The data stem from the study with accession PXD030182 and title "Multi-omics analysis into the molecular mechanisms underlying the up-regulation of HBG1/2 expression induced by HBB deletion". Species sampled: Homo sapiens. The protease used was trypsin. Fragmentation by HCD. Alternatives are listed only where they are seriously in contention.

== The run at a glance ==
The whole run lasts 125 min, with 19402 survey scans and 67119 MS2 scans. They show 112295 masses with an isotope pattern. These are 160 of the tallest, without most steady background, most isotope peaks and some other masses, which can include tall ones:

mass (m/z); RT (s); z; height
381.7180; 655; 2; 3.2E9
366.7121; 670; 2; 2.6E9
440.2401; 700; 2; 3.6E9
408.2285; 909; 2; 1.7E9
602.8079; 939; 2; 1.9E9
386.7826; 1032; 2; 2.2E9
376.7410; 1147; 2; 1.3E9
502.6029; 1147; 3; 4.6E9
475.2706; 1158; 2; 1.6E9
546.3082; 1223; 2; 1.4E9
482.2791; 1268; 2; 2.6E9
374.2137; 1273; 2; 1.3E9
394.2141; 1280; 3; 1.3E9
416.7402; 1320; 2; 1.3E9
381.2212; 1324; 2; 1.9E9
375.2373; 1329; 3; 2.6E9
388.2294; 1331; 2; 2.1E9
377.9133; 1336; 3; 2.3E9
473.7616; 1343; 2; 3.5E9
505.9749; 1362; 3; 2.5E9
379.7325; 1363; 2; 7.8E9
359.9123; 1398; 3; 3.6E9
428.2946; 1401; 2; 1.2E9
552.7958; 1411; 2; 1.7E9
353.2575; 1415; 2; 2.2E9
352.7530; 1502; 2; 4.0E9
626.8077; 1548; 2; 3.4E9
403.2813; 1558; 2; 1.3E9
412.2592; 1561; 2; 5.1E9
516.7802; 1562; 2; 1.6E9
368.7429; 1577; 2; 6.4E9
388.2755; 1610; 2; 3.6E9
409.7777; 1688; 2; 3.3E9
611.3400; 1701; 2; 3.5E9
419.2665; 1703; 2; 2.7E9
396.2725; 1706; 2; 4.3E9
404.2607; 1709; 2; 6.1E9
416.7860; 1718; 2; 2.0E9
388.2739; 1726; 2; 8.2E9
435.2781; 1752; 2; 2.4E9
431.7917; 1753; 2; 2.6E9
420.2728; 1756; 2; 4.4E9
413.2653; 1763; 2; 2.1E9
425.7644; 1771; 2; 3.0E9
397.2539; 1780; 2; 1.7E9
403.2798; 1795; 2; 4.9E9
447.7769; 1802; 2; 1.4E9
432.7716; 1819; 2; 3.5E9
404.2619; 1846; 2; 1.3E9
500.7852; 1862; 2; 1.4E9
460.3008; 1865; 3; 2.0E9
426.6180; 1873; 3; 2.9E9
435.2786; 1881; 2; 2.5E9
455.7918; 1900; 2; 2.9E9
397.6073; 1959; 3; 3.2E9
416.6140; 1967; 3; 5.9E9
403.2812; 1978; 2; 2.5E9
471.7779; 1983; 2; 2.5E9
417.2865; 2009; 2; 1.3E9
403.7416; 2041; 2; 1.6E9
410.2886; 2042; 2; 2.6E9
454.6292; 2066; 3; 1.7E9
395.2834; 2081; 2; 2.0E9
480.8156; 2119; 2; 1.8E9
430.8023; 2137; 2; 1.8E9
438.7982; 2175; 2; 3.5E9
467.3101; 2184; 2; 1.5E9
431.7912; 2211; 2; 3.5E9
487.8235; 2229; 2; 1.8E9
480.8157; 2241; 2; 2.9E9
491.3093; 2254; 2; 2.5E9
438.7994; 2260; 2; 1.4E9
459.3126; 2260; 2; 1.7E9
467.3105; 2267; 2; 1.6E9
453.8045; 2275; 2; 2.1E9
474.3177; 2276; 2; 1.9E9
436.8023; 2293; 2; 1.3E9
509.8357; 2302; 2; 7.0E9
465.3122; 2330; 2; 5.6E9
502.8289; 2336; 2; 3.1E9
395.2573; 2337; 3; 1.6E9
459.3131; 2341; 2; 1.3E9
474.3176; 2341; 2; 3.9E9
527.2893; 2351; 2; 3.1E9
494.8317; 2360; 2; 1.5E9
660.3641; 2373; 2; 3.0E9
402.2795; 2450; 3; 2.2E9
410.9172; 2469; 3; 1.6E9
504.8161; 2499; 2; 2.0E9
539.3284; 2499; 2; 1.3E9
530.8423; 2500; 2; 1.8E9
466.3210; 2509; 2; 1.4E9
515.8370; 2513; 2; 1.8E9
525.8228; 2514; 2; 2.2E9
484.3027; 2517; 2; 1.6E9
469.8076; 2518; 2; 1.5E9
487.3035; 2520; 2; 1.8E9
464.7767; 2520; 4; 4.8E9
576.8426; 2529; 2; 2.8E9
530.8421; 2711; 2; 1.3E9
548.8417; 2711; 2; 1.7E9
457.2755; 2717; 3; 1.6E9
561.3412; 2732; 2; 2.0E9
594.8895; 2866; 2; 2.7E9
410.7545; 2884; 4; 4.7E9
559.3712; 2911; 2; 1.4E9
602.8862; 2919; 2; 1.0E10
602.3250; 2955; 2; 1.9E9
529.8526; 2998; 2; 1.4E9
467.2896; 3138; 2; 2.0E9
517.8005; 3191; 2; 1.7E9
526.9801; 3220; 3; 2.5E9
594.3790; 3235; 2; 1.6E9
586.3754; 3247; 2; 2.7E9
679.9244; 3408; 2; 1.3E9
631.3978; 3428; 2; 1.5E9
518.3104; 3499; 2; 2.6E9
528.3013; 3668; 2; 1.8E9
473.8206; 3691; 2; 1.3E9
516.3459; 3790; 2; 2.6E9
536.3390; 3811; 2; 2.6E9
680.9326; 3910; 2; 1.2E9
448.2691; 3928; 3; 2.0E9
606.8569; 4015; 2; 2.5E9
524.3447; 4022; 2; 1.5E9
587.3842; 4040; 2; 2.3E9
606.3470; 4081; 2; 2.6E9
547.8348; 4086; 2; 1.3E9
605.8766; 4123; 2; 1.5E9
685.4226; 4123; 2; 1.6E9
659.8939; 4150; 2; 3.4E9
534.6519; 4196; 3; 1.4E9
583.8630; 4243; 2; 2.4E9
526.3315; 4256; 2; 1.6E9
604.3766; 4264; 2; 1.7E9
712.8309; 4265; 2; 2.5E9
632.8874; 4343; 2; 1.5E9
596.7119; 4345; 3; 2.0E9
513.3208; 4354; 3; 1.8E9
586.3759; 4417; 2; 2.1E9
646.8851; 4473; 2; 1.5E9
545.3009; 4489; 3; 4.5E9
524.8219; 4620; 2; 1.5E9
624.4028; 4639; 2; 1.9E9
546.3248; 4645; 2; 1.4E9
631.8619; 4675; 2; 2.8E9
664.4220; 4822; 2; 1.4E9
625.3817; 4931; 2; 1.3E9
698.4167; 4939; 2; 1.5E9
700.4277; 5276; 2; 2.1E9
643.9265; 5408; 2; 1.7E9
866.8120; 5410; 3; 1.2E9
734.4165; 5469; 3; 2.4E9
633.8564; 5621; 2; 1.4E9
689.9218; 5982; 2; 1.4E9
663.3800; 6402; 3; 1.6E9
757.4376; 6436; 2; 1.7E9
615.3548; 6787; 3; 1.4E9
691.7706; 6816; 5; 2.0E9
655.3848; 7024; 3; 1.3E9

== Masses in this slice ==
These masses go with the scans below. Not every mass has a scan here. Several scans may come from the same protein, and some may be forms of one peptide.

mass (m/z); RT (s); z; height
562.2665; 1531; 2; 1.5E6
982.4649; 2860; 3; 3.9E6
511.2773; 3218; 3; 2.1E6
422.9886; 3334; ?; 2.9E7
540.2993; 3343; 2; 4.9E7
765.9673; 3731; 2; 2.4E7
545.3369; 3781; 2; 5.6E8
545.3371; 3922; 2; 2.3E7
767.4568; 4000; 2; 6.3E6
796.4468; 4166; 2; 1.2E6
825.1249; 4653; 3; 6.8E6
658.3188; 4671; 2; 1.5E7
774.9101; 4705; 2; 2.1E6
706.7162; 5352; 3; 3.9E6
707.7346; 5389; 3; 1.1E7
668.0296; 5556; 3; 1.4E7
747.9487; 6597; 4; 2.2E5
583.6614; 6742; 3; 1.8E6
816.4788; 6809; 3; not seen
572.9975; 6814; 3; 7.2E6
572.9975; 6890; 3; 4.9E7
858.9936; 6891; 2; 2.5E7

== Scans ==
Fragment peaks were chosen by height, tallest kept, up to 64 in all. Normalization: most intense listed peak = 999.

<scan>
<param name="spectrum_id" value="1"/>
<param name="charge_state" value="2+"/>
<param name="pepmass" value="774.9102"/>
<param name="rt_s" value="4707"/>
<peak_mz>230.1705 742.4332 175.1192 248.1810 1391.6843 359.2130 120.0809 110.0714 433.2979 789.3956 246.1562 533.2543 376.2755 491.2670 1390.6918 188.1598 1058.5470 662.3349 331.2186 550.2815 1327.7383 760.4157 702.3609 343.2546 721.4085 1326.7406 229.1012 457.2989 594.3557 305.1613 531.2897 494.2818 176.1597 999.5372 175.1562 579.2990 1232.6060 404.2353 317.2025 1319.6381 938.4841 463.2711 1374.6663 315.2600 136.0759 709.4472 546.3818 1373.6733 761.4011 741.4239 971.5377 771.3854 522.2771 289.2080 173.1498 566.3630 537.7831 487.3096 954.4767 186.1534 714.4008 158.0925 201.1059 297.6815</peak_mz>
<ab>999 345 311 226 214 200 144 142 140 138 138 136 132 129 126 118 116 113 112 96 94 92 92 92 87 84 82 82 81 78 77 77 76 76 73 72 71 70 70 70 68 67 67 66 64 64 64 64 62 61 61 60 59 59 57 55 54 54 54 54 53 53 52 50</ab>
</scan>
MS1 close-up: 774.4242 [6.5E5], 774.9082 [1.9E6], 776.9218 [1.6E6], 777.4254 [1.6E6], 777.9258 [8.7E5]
Peptide: (tmt)-SSSPNSPLPMFR
Match confidence: 99%
Ion assignments:
175.1192  y1
550.2815  y4
760.4157  y6
1058.5470  y9
1232.6060  y11
317.2025  b1
404.2353  b2
491.2670  b3
702.3609  b5
789.3956  b6
999.5372  b8
158.0925  y1-NH3
305.1613  y2-NH3
533.2543  y4-NH3
771.3854  b6-H2O
289.2080  a1
463.2711  a3
761.4011  a6
971.5377  a8
120.0809  imm(F)
230.1705  whole tag

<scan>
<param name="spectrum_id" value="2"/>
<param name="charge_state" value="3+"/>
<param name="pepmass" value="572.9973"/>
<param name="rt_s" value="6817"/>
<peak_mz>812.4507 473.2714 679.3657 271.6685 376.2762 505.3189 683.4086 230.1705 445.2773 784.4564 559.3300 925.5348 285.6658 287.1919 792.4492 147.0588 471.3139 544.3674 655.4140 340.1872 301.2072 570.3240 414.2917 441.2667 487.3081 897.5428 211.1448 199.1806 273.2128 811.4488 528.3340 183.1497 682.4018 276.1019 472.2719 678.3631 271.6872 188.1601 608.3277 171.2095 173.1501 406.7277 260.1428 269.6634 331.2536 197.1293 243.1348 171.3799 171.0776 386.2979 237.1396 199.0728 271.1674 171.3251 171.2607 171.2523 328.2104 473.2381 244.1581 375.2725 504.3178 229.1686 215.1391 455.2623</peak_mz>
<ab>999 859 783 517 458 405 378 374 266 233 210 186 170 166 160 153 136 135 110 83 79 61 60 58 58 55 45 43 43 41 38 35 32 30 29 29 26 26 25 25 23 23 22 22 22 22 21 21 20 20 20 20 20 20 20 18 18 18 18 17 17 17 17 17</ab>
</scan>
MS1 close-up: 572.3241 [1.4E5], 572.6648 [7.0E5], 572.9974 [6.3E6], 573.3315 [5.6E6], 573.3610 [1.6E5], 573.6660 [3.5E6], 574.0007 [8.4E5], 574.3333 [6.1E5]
Peptide: [+229.1629]-GWPLELIC[+71.0371]EK[+229.1629]
Match confidence: 50%
Alternative assignments: [+229.1629]-GWPLELLC[+71.0371]EK[+229.1629] (35%)
The sequence fits with Ile and with Leu.
Ion assignments for the leading candidate:
376.2762  y1
505.3189  y2
679.3657  y3
340.1872  y3 2+
792.4492  y4
287.1919  b1
473.2714  b2
570.3240  b3
683.4086  b4
812.4507  b5
925.5348  b6
487.3081  y2-H2O
244.1581  y2-H2O 2+
455.2623  b2-H2O
445.2773  a2
655.4140  a4
784.4564  a5
897.5428  a6
183.1497  int PL-CO
211.1448  int PL
215.1391  int LE-CO
243.1348  int LE
230.1705  whole tag

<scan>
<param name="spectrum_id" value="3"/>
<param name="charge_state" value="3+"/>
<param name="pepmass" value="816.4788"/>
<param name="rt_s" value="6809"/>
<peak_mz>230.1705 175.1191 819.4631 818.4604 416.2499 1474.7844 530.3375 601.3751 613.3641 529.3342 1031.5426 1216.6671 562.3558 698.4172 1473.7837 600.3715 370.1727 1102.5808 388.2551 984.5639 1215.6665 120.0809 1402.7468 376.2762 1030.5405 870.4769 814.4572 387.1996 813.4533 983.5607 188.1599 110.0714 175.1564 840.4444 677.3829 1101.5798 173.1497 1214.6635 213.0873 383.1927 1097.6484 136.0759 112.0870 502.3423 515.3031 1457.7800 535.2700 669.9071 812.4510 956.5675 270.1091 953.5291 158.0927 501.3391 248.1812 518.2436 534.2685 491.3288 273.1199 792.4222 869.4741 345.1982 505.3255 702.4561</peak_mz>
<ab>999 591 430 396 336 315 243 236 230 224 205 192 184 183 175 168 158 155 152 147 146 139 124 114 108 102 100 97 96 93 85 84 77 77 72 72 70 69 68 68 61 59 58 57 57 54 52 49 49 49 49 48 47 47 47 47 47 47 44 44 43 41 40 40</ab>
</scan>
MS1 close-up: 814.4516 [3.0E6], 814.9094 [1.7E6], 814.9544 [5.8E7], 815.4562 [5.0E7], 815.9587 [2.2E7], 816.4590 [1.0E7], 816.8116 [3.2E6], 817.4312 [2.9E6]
Peptide: (tmt)-DK(tmt)PPLTDLGVLYDWK(tmt)
Match confidence: 90%
Ion assignments:
376.2762  y1
562.3558  y2
677.3829  y3
840.4444  y4
953.5291  y5
345.1982  b1
702.4561  b2
505.3255  b5 2+
613.3641  b7 2+
669.9071  b8 2+
698.4172  b9 2+
136.0759  imm(Y)
230.1705  whole tag
Probable co-eluting peptide: (tmt)-WLAPDGLIFPDR (2+), giving y1 175.1191, y3 387.1996, b2 529.3342, y4 534.2685, b3 600.3715, b5 812.4510, b6 869.4741

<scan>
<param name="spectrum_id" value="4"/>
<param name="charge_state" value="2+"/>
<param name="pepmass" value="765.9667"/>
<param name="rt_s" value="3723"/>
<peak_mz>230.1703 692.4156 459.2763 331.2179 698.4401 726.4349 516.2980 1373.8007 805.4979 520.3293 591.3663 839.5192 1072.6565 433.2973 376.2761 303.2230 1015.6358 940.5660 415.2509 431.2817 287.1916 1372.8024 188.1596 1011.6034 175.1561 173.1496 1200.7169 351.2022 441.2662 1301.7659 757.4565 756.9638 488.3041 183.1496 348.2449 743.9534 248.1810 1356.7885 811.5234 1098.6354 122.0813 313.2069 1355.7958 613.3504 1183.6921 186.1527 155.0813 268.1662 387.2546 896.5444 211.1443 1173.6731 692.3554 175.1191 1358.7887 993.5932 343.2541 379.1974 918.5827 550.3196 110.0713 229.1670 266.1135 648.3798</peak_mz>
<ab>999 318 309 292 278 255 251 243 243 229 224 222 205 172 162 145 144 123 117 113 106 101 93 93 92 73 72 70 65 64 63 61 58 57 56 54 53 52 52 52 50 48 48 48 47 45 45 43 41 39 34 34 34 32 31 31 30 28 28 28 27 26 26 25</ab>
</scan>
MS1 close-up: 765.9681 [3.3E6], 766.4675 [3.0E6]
Peptide: (tmt)-TQGPILTASGK(tmt)
Match confidence: 99%
Ion assignments:
376.2761  y1
433.2973  y2
520.3293  y3
591.3663  y4
692.4156  y5
805.4979  y6
918.5827  y7
1015.6358  y8
1072.6565  y9
1200.7169  y10
331.2179  b1
459.2763  b2
516.2980  b3
613.3504  b4
726.4349  b5
839.5192  b6
940.5660  b7
1011.6034  b8
1098.6354  b9
1183.6921  y10-NH3
441.2662  b2-H2O
993.5932  b8-H2O
303.2230  a1
431.2817  a2
488.3041  a3
698.4401  a5
811.5234  a6
756.9638  parent-H2O 2+
757.4565  parent-NH3 2+
155.0813  int GP
183.1496  int PI-CO
211.1443  int PI
268.1662  int GPI
230.1703  whole tag

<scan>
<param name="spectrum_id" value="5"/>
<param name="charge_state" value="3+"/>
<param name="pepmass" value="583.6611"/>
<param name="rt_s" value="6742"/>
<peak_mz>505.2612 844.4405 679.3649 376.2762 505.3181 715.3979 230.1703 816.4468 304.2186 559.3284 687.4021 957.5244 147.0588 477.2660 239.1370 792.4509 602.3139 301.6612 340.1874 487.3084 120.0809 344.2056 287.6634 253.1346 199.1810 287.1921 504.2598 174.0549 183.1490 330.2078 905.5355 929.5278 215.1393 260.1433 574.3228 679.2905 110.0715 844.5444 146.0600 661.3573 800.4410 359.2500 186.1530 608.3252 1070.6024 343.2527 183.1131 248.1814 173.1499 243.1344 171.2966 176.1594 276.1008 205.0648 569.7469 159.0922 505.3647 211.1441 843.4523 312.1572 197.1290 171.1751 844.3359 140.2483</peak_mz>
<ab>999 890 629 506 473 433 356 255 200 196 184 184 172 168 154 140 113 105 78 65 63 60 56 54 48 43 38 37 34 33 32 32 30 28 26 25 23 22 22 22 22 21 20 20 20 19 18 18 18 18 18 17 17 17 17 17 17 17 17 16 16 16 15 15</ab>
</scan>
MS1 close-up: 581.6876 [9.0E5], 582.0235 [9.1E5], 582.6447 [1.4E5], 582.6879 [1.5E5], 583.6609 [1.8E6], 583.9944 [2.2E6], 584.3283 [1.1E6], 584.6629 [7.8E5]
Peptide: [+229.1629]-GW[+31.9898]PLELLC[+71.0371]EK[+229.1629]
Match confidence: 25%
Alternative assignments: [+229.1629]-GW[+31.9898]PLELIC[+71.0371]EK[+229.1629] (15%)
The sequence fits with Ile and with Leu.
Ion assignments for the leading candidate:
376.2762  y1
505.3181  y2
679.3649  y3
340.1874  y3 2+
792.4509  y4
905.5355  y5
287.1921  b1
505.2612  b2
602.3139  b3
715.3979  b4
844.4405  b5
957.5244  b6
1070.6024  b7
359.2500  y1-NH3
487.3084  y2-H2O
661.3573  y3-H2O
477.2660  a2
687.4021  a4
816.4468  a5
929.5278  a6
183.1490  int PL-CO
211.1441  int PL
215.1393  int LE-CO
243.1344  int LE
159.0922  imm(W)
230.1703  whole tag

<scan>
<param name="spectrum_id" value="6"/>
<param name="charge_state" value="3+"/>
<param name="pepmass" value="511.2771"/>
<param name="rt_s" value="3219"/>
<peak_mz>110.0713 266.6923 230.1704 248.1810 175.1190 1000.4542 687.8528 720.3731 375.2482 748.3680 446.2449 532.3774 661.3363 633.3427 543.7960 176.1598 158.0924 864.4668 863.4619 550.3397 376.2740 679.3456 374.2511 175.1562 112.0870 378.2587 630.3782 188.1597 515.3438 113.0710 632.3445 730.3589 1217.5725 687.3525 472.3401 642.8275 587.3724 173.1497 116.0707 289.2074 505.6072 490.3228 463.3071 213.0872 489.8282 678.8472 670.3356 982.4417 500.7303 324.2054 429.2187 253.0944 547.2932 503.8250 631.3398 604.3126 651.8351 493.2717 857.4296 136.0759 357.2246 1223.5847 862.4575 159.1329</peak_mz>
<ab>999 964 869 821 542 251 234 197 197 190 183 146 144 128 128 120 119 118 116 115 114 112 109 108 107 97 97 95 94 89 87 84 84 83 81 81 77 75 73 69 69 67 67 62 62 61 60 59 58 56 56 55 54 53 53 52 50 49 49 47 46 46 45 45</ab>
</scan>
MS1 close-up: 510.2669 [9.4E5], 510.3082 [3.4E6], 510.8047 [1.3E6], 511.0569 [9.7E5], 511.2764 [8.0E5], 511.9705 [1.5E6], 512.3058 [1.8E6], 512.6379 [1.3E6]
Peptide: (tmt)-SETGGSHDK(tmt)R
Match confidence: 90%
Ion assignments:
175.1190  y1
532.3774  y2
266.6923  y2 2+
324.2054  y3 2+
493.2717  y7 2+
543.7960  y8 2+
446.2449  b2
547.2932  b3
604.3126  b4
661.3363  b5
748.3680  b6
1000.4542  b8
500.7303  b8 2+
158.0924  y1-NH3
630.3782  y3-NH3
730.3589  b6-H2O
982.4417  b8-H2O
289.2074  a1
633.3427  a5
720.3731  a6
505.6072  parent-NH3 3+
253.0944  int HD
110.0713  imm(H)
112.0870  imm(R-NH3)
230.1704  whole tag

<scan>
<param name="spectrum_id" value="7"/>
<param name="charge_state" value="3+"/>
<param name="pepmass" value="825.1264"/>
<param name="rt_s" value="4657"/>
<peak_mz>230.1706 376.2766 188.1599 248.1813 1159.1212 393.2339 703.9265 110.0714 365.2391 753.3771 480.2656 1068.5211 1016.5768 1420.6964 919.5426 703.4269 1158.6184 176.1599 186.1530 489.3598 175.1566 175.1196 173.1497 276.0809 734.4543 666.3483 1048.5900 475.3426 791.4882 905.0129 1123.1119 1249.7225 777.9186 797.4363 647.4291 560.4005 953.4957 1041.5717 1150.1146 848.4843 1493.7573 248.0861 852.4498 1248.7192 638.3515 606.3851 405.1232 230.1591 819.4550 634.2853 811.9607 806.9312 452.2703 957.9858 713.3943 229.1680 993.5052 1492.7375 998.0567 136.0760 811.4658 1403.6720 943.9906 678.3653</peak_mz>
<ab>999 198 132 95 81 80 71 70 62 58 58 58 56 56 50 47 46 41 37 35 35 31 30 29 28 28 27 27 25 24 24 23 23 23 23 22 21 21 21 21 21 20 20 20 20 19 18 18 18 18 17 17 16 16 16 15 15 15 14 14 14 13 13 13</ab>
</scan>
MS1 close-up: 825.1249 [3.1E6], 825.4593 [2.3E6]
Peptide: (tmt)-YSWSVTDK(tmt)EGAGSSALK(tmt)
Match confidence: 99%
Ion assignments:
376.2766  y1
489.3598  y2
560.4005  y3
647.4291  y4
734.4543  y5
791.4882  y6
919.5426  y8
1048.5900  y9
703.4269  y10 2+
811.4658  y12 2+
393.2339  b1
480.2656  b2
666.3483  b3
753.3771  b4
852.4498  b5
953.4957  b6
1068.5211  b7
713.3943  b8 2+
777.9186  b9 2+
365.2391  a1
452.2703  a2
638.3515  a3
819.4550  parent-NH3 3+
136.0760  imm(Y)
230.1706  whole tag
703.9265  y10 2+ isotope
811.9607  y12 2+ isotope

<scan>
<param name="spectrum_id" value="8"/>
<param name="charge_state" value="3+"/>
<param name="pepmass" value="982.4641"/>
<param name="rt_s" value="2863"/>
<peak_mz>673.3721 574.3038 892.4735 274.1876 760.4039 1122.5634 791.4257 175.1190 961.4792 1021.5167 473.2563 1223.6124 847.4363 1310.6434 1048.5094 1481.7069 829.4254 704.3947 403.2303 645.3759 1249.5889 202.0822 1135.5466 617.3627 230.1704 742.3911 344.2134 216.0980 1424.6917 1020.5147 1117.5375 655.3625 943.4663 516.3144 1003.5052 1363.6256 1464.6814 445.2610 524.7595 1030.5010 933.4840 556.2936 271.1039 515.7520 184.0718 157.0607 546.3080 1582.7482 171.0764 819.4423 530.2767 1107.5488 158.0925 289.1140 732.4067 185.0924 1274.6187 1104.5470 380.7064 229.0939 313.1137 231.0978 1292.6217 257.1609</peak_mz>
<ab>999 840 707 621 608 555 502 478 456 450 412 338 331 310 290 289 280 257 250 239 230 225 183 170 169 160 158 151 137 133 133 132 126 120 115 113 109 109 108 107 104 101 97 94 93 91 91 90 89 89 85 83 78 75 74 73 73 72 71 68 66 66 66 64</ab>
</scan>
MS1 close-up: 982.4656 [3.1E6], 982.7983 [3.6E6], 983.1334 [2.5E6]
Peptide: (tmt)-NETVSSNSSNNTGNSTTETSSTLEVR
Match confidence: 99%
Ion assignments:
175.1190  y1
274.1876  y2
403.2303  y3
516.3144  y4
617.3627  y5
704.3947  y6
791.4257  y7
892.4735  y8
1021.5167  y9
1122.5634  y10
1223.6124  y11
1310.6434  y12
1424.6917  y13
1481.7069  y14
1582.7482  y15
344.2134  b1
473.2563  b2
574.3038  b3
673.3721  b4
760.4039  b5
847.4363  b6
961.4792  b7
1048.5094  b8
1135.5466  b9
1249.5889  b10
1363.6256  b11
1464.6814  b12
158.0925  y1-NH3
257.1609  y2-NH3
1003.5052  y9-H2O
1104.5470  y10-H2O
556.2936  b3-H2O
655.3625  b4-H2O
742.3911  b5-H2O
829.4254  b6-H2O
943.4663  b7-H2O
1030.5010  b8-H2O
1117.5375  b9-H2O
445.2610  a2
546.3080  a3
645.3759  a4
732.4067  a5
819.4423  a6
933.4840  a7
1020.5147  a8
1107.5488  a9
184.0718  int SN-H2O
202.0822  int SN
216.0980  int NT
229.0939  int NN
231.0978  int ET
271.1039  int SSN-H2O
289.1140  int SSN
230.1704  whole tag

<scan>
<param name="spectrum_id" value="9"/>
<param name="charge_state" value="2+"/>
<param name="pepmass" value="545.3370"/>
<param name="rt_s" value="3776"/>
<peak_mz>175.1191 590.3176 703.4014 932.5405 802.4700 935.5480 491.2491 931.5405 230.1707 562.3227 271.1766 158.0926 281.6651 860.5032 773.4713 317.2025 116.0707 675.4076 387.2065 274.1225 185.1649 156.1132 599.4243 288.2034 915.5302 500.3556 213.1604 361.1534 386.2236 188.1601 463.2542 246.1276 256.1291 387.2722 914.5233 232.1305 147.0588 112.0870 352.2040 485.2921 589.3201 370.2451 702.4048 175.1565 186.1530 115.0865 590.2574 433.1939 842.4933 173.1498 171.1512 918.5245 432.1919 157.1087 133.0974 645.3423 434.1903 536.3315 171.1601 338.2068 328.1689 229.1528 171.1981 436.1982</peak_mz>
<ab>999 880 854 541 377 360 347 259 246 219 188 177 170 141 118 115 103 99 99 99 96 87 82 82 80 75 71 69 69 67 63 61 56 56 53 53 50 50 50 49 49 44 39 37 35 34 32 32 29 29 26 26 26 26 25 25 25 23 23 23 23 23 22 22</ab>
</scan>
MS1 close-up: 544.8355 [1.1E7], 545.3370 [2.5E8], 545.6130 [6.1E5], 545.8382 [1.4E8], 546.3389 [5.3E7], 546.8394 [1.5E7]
Peptide: [+229.1629]-SC[+71.0371]VIVLR
Match confidence: 50%
Alternative assignments: [+229.1629]-SC[+71.0371]VIVIR (35%)
The sequence fits with Ile and with Leu.
Ion assignments for the leading candidate:
175.1191  y1
288.2034  y2
387.2722  y3
500.3556  y4
599.4243  y5
773.4713  y6
317.2025  b1
491.2491  b2
590.3176  b3
703.4014  b4
802.4700  b5
157.1087  y1-H2O
158.0926  y1-NH3
271.1766  y2-NH3
370.2451  y3-NH3
463.2542  a2
562.3227  a3
675.4076  a4
536.3315  parent-H2O 2+
185.1649  int VI-CO
213.1604  int VI
246.1276  int C[+71.0371]V-CO
274.1225  int C[+71.0371]V
387.2065  int C[+71.0371]VI
112.0870  imm(R-NH3)
230.1707  whole tag

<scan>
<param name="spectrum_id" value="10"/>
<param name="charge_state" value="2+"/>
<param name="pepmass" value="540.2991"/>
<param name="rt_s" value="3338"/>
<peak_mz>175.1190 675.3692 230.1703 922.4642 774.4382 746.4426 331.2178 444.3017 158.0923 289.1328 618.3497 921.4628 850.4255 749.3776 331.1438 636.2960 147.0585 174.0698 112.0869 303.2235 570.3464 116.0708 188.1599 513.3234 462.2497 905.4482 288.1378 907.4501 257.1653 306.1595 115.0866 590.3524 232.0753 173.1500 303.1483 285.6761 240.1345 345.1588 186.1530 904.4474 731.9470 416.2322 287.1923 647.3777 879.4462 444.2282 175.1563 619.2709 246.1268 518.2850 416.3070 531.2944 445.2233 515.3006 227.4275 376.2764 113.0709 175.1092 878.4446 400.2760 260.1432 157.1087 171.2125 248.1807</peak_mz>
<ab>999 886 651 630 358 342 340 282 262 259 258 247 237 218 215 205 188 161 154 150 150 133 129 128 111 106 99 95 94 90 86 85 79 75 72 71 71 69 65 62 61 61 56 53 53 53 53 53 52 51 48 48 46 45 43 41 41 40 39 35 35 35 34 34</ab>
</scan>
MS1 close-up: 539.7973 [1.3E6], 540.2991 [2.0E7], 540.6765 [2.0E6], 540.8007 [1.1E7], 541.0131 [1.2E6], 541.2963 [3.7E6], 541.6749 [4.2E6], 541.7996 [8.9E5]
Peptide: [+229.1629]-TLC[+71.0371]GVMR
Match confidence: 90%
Ion assignments:
175.1190  y1
306.1595  y2
462.2497  y4
636.2960  y5
749.3776  y6
331.2178  b1
444.3017  b2
618.3497  b3
675.3692  b4
774.4382  b5
157.1087  y1-H2O
158.0923  y1-NH3
289.1328  y2-NH3
445.2233  y4-NH3
619.2709  y5-NH3
303.2235  a1
416.3070  a2
590.3524  a3
647.3777  a4
746.4426  a5
531.2944  parent-H2O 2+
232.0753  int C[+71.0371]G
260.1432  int LC[+71.0371]-CO
288.1378  int LC[+71.0371]
331.1438  int C[+71.0371]GV
345.1588  int LC[+71.0371]G
444.2282  int LC[+71.0371]GV
112.0869  imm(R-NH3)
230.1703  whole tag

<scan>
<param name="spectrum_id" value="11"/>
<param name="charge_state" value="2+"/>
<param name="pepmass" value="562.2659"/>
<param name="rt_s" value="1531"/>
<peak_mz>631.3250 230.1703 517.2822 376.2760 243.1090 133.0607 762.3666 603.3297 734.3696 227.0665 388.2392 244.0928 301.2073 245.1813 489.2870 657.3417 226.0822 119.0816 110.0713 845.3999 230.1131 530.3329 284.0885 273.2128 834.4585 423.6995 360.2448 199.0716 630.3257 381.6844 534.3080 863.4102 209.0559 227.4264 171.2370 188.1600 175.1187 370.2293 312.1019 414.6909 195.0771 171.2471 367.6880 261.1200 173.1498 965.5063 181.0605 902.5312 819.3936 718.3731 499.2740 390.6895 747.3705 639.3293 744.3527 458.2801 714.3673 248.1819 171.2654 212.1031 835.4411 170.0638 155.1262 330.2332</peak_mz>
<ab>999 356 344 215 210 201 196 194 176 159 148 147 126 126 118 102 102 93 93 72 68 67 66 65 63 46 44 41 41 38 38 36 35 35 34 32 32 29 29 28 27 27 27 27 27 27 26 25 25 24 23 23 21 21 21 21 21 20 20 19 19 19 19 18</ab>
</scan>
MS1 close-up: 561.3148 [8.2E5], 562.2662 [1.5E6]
Peptide: (tmt)-ASENMTQN
Match confidence: 99%
Ion assignments:
133.0607  y1
261.1200  y2
301.2073  b1
388.2392  b2
517.2822  b3
631.3250  b4
762.3666  b5
863.4102  b6
243.1090  y2-H2O
244.0928  y2-NH3
370.2293  b2-H2O
499.2740  b3-H2O
744.3527  b5-H2O
845.3999  b6-H2O
273.2128  a1
360.2448  a2
489.2870  a3
603.3297  a4
734.3696  a5
212.1031  int TQ-H2O
230.1131  int TQ
230.1703  whole tag

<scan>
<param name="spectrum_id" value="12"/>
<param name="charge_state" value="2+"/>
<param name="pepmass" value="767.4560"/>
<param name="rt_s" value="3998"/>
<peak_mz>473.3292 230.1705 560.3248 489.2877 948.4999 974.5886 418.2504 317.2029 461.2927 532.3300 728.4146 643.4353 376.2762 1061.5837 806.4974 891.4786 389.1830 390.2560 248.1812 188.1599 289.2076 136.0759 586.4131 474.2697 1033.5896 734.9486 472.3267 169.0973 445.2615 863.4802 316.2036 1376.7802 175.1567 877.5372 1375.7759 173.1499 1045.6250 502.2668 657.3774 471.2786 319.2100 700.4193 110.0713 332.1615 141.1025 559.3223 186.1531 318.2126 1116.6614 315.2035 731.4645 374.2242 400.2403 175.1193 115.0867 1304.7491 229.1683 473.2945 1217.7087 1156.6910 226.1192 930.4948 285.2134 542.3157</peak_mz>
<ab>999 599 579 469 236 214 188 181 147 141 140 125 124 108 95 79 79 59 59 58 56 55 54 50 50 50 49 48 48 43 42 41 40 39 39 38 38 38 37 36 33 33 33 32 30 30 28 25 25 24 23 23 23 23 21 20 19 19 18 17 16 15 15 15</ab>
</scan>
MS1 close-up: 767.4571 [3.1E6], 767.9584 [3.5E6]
Peptide: (tmt)-STAAPAYGLPK(tmt)
Match confidence: 99%
Ion assignments:
376.2762  y1
473.3292  y2
586.4131  y3
643.4353  y4
806.4974  y5
877.5372  y6
974.5886  y7
1045.6250  y8
1116.6614  y9
1217.7087  y10
317.2029  b1
418.2504  b2
489.2877  b3
560.3248  b4
657.3774  b5
728.4146  b6
891.4786  b7
948.4999  b8
1061.5837  b9
400.2403  b2-H2O
471.2786  b3-H2O
542.3157  b4-H2O
930.4948  b8-H2O
289.2076  a1
390.2560  a2
461.2927  a3
532.3300  a4
700.4193  a6
863.4802  a7
1033.5896  a9
141.1025  int AP-CO
169.0973  int AP
332.1615  int PAY
389.1830  int PAYG
502.2668  int PAYGL
136.0759  imm(Y)
230.1705  whole tag

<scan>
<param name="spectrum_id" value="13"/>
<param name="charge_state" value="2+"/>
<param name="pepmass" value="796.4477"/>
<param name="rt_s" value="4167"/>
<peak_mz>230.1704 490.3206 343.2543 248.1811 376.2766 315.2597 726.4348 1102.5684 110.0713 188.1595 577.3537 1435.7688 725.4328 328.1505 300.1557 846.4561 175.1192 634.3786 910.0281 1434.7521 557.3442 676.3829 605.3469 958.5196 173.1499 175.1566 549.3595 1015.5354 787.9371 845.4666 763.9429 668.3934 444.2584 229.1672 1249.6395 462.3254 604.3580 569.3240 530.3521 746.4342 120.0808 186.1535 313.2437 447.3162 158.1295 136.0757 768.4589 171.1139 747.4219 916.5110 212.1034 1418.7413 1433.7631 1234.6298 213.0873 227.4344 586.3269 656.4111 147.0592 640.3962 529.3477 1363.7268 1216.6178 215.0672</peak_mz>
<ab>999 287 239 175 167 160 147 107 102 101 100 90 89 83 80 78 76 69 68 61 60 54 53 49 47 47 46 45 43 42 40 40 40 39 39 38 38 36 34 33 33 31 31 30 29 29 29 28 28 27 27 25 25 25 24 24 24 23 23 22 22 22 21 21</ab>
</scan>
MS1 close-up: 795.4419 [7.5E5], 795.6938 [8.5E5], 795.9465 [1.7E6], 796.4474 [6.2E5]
Peptide: (tmt)-LFSGPNAANN(deam)K(tmt)
Match confidence: 65%
Alternative assignments: (tmt)-LFSGPNAAN(deam)NK(tmt) (35%)
Positional isomers that this scan does not fully resolve.
Ion assignments for the leading candidate:
376.2766  y1
605.3469  y3
676.3829  y4
747.4219  y5
958.5196  y7
1015.5354  y8
1102.5684  y9
1249.6395  y10
343.2543  b1
490.3206  b2
577.3537  b3
634.3786  b4
845.4666  b6
916.5110  b7
1216.6178  b10
315.2597  a1
462.3254  a2
549.3595  a3
787.9371  parent-NH3 2+
120.0808  imm(F)
230.1704  whole tag

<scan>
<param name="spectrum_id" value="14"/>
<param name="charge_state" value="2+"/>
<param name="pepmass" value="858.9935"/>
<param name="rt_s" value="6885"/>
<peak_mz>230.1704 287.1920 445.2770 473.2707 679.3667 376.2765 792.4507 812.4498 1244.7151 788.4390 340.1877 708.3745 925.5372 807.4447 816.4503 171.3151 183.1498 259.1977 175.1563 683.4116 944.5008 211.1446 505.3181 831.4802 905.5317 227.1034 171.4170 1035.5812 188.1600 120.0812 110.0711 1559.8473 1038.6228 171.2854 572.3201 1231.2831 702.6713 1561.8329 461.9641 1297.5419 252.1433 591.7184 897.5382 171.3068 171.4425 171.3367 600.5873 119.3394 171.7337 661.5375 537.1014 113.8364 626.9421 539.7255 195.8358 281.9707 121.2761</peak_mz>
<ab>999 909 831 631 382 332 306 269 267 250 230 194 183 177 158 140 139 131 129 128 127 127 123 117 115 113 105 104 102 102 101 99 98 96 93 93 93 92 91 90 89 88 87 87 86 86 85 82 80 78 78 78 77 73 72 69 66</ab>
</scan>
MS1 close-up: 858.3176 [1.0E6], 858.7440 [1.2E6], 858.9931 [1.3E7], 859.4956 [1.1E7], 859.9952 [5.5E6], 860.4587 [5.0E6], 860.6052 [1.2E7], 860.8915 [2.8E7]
Peptide: [+229.1629]-GWPLELIC[+71.0371]EK[+229.1629]
Match confidence: 50%
Alternative assignments: [+229.1629]-GWPLELLC[+71.0371]EK[+229.1629] (35%)
The sequence fits with Ile and with Leu.
Ion assignments for the leading candidate:
376.2765  y1
505.3181  y2
679.3667  y3
792.4507  y4
905.5317  y5
1244.7151  y8
287.1920  b1
473.2707  b2
683.4116  b4
812.4498  b5
925.5372  b6
1038.6228  b7
259.1977  a1
445.2770  a2
897.5382  a6
183.1498  int PL-CO
211.1446  int PL
340.1877  int PLE
230.1704  whole tag

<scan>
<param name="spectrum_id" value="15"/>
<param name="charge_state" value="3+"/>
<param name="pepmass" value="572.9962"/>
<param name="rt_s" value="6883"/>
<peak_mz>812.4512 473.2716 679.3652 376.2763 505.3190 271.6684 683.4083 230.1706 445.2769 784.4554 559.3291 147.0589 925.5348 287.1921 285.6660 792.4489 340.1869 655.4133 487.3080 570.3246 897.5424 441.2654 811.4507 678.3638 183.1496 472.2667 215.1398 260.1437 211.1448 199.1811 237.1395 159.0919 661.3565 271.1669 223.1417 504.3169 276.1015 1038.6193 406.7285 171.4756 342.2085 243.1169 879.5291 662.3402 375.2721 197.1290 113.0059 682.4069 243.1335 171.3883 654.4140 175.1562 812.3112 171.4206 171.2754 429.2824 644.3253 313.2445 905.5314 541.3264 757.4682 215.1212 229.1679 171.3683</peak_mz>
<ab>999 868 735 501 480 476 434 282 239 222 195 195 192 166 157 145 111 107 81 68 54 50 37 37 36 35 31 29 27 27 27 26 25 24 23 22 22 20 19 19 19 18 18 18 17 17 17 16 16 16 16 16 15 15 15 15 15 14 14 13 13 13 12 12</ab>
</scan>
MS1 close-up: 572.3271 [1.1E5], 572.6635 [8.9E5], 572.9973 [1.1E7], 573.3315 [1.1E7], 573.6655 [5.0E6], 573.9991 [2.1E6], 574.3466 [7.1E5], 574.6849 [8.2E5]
Peptide: [+229.1629]-GWPLELIC[+71.0371]EK[+229.1629]
Match confidence: 50%
Alternative assignments: [+229.1629]-GWPLELLC[+71.0371]EK[+229.1629] (35%)
The sequence fits with Ile and with Leu.
Ion assignments for the leading candidate:
376.2763  y1
505.3190  y2
679.3652  y3
340.1869  y3 2+
792.4489  y4
905.5314  y5
287.1921  b1
473.2716  b2
570.3246  b3
683.4083  b4
812.4512  b5
925.5348  b6
1038.6193  b7
487.3080  y2-H2O
661.3565  y3-H2O
662.3402  y3-NH3
445.2769  a2
655.4133  a4
784.4554  a5
897.5424  a6
183.1496  int PL-CO
211.1448  int PL
215.1398  int LE-CO
243.1335  int LE
159.0919  imm(W)
230.1706  whole tag

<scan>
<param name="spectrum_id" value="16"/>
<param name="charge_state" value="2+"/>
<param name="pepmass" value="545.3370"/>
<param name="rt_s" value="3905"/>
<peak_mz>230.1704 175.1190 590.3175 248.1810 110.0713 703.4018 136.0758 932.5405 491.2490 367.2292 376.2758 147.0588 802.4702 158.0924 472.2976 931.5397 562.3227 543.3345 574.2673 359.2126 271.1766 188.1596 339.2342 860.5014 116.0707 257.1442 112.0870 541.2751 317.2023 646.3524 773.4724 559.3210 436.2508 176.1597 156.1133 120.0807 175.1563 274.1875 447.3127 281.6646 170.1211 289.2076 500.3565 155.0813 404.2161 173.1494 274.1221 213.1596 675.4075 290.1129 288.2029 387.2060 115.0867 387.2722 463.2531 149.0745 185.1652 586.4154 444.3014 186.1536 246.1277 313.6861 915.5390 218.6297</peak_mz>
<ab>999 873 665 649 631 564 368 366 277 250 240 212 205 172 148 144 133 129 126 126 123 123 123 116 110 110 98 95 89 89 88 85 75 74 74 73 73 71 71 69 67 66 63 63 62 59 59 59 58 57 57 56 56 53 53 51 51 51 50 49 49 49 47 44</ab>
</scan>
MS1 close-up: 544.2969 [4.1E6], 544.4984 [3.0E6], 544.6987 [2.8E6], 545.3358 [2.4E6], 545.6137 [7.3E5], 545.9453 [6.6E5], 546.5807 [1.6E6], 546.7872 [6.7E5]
Peptide: [+229.1629]-SC[+71.0371]VIVLR
Match confidence: 50%
Alternative assignments: [+229.1629]-SC[+71.0371]VIVIR (35%)
The sequence fits with Ile and with Leu.
Ion assignments for the leading candidate:
175.1190  y1
288.2029  y2
387.2722  y3
500.3565  y4
773.4724  y6
317.2023  b1
491.2490  b2
590.3175  b3
703.4018  b4
802.4702  b5
158.0924  y1-NH3
271.1766  y2-NH3
289.2076  a1
463.2531  a2
562.3227  a3
675.4075  a4
387.2060  int C[+71.0371]VI
112.0870  imm(R-NH3)
230.1704  whole tag

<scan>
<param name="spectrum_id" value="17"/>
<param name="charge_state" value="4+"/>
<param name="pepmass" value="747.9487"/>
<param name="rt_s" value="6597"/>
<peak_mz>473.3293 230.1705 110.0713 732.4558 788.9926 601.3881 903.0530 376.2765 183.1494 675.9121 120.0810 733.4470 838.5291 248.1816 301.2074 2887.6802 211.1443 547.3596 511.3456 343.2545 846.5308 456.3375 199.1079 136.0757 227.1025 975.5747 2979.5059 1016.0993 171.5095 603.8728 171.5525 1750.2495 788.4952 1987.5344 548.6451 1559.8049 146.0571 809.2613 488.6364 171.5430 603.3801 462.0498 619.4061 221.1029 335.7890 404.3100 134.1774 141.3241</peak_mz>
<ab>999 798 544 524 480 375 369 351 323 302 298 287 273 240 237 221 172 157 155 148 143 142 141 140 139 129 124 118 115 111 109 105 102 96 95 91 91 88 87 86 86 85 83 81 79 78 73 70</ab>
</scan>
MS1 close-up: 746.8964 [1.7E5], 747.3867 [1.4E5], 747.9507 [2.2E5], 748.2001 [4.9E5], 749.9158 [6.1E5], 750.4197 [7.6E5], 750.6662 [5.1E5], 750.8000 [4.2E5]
Peptide: (tmt)-APIPQK(tmt)QEILVEPEPLFGAPK(tmt)
Match confidence: 99%
Ion assignments:
376.2765  y1
473.3293  y2
601.3881  y4
301.2074  b1
511.3456  b3
547.3596  b6 2+
675.9121  b8 2+
732.4558  b9 2+
788.9926  b10 2+
838.5291  b11 2+
903.0530  b12 2+
1016.0993  b14 2+
183.1494  int PI-CO
199.1079  int EP-CO
211.1443  int PI
227.1025  int EP
120.0810  imm(F)
230.1705  whole tag

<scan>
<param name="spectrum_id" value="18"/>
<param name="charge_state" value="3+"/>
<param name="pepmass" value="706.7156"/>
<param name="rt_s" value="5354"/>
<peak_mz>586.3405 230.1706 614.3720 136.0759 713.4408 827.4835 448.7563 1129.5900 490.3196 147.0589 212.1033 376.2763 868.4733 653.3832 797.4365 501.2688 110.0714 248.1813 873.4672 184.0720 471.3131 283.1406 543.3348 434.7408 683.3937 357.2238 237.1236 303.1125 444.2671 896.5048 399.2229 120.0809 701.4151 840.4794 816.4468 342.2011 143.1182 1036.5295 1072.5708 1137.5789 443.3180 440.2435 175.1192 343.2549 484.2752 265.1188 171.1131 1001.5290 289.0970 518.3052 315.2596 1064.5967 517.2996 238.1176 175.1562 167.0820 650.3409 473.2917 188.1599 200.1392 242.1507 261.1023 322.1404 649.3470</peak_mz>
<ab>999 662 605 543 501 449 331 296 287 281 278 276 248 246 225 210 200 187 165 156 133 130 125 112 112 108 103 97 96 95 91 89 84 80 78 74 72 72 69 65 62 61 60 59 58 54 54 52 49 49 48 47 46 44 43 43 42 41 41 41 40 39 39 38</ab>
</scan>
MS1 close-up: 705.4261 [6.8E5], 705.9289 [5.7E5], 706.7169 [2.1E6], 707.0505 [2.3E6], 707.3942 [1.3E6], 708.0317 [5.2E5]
Peptide: (tmt)-AGIDPNAITYGYYNK(tmt)
Match confidence: 99%
Ion assignments:
376.2763  y1
490.3196  y2
653.3832  y3
816.4468  y4
873.4672  y5
1036.5295  y6
1137.5789  y7
471.3131  b3
586.3405  b4
683.3937  b5
797.4365  b6
868.4733  b7
473.2917  y2-NH3
1064.5967  b9-H2O
443.3180  a3
840.4794  a7
283.1406  int PNA
322.1404  int TYG
136.0759  imm(Y)
230.1706  whole tag

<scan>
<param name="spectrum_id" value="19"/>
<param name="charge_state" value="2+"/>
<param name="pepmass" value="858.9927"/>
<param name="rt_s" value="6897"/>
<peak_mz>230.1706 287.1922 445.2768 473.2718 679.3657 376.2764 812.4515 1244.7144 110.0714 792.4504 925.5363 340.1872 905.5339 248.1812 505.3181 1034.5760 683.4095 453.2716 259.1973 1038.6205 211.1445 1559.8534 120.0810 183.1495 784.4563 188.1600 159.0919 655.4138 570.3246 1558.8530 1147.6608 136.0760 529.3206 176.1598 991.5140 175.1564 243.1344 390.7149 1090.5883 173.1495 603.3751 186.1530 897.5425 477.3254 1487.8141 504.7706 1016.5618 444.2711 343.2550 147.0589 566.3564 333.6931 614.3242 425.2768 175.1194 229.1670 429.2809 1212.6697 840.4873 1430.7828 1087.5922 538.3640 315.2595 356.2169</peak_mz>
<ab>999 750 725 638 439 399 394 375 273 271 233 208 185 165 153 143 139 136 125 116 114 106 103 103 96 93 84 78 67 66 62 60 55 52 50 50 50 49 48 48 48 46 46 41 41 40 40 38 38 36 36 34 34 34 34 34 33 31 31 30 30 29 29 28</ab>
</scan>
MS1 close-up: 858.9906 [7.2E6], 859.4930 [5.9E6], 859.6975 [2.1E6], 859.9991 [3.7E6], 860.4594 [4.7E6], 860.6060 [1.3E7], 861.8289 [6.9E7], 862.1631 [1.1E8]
Peptide: [+229.1629]-GWPLELIC[+71.0371]EK[+229.1629]
Match confidence: 50%
Alternative assignments: [+229.1629]-GWPLELLC[+71.0371]EK[+229.1629] (35%)
The sequence fits with Ile and with Leu.
Ion assignments for the leading candidate:
376.2764  y1
505.3181  y2
679.3657  y3
792.4504  y4
905.5339  y5
453.2716  y5 2+
1034.5760  y6
1147.6608  y7
1244.7144  y8
1430.7828  y9
287.1922  b1
473.2718  b2
570.3246  b3
683.4095  b4
812.4515  b5
925.5363  b6
1038.6205  b7
1212.6697  b8
1016.5618  y6-H2O
259.1973  a1
445.2768  a2
655.4138  a4
784.4563  a5
897.5425  a6
183.1495  int PL-CO
211.1445  int PL
243.1344  int LE
340.1872  int PLE
356.2169  int LEL
566.3564  int PLELI
159.0919  imm(W)
230.1706  whole tag

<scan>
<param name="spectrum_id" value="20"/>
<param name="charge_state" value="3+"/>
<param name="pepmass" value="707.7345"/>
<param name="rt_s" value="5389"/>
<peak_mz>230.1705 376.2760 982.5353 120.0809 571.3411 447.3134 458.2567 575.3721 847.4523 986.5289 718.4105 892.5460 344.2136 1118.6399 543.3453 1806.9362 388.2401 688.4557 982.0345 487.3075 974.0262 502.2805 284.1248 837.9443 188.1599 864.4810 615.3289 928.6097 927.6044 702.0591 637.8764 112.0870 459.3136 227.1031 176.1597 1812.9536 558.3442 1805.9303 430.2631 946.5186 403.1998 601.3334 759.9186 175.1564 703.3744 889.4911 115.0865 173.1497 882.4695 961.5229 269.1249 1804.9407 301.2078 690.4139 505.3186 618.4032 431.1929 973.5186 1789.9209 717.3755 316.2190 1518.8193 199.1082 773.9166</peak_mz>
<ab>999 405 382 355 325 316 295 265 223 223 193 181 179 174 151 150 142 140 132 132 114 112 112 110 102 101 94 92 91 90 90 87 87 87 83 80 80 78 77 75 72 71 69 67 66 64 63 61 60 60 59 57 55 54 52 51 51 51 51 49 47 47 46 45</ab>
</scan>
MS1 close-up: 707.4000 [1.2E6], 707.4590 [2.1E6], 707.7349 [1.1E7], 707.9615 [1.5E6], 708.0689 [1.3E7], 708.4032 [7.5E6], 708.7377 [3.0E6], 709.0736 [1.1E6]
Peptide: (tmt)-NNLFERPEGFLQAK(tmt)
Match confidence: 99%
Ion assignments:
376.2760  y1
447.3134  y2
575.3721  y3
688.4557  y4
892.5460  y6
1118.6399  y8
637.8764  y9 2+
889.4911  y13 2+
344.2136  b1
458.2567  b2
571.3411  b3
718.4105  b4
847.4523  b5
502.2805  b6 2+
615.3289  b8 2+
717.3755  b10 2+
773.9166  b11 2+
837.9443  b12 2+
558.3442  y3-NH3
986.5289  b6-NH3
316.2190  a1
430.2631  a2
543.3453  a3
690.4139  a4
702.0591  parent-NH3 3+
199.1082  int PE-CO
227.1031  int PE
284.1248  int PEG
431.1929  int PEGF
112.0870  imm(R-NH3)
120.0809  imm(F)
230.1705  whole tag

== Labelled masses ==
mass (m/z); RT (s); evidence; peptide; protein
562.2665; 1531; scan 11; (tmt)-ASENMTQN; DENND4A
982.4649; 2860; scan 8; (tmt)-NETVSSNSSNNTGNSTTETSSTLEVR; STRBP
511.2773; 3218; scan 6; (tmt)-SETGGSHDK(tmt)R; STRBP (or a close relative)
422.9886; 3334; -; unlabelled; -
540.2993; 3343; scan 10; [+229.1629]-TLC[+71.0371]GVMR; STRBP
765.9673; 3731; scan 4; (tmt)-TQGPILTASGK(tmt); STRBP
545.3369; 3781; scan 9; [+229.1629]-SC[+71.0371]VIVLR (I or L uncertain); STRBP (or a close relative)
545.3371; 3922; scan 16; [+229.1629]-SC[+71.0371]VIVLR (I or L uncertain); STRBP (or a close relative)
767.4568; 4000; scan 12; (tmt)-STAAPAYGLPK(tmt); STRBP
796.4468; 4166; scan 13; (tmt)-LFSGPNAANN(deam)K(tmt) (site uncertain); STRBP
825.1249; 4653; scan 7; (tmt)-YSWSVTDK(tmt)EGAGSSALK(tmt); STRBP
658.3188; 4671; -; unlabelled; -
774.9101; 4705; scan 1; (tmt)-SSSPNSPLPMFR; DENND4A
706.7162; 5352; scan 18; (tmt)-AGIDPNAITYGYYNK(tmt); DENND4A
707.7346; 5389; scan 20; (tmt)-NNLFERPEGFLQAK(tmt); DENND4A
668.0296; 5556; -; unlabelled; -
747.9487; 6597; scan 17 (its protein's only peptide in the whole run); (tmt)-APIPQK(tmt)QEILVEPEPLFGAPK(tmt); UBXN7 (rests on one peptide)
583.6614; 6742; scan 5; [+229.1629]-GW[+31.9898]PLELLC[+71.0371]EK[+229.1629] (only a guess); STRBP (or a close relative), if the peptide is right
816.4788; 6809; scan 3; (tmt)-DK(tmt)PPLTDLGVLYDWK(tmt); DENND4A
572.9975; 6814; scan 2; [+229.1629]-GWPLELIC[+71.0371]EK[+229.1629] (I or L uncertain); STRBP (or a close relative)
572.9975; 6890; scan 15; [+229.1629]-GWPLELIC[+71.0371]EK[+229.1629] (I or L uncertain); STRBP (or a close relative)
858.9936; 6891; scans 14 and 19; [+229.1629]-GWPLELIC[+71.0371]EK[+229.1629] (I or L uncertain); STRBP (or a close relative)

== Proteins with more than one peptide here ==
- Scans 1, 3, 11, 18 and 20: 5 peptides of C-myc promoter-binding protein (DENND4A, Q7Z401). These scans cover residues 96-110, 147-154, 705-718, 726-737 and 839-853 of its 1863 residues.
- Scans 2, 4, 6, 7, 8, 9, 10, 12, 13, 14, 15, 16 and 19: 9 peptides of Spermatid perinuclear RNA-binding protein (STRBP, Q96SI9). These scans cover residues 81-87, 217-223, 240-249, 340-356, 476-512, 531-540, 574-584 and 641-651 of its 672 residues. 3 of the peptides could also come from a close relative. Scan 5 may belong here too.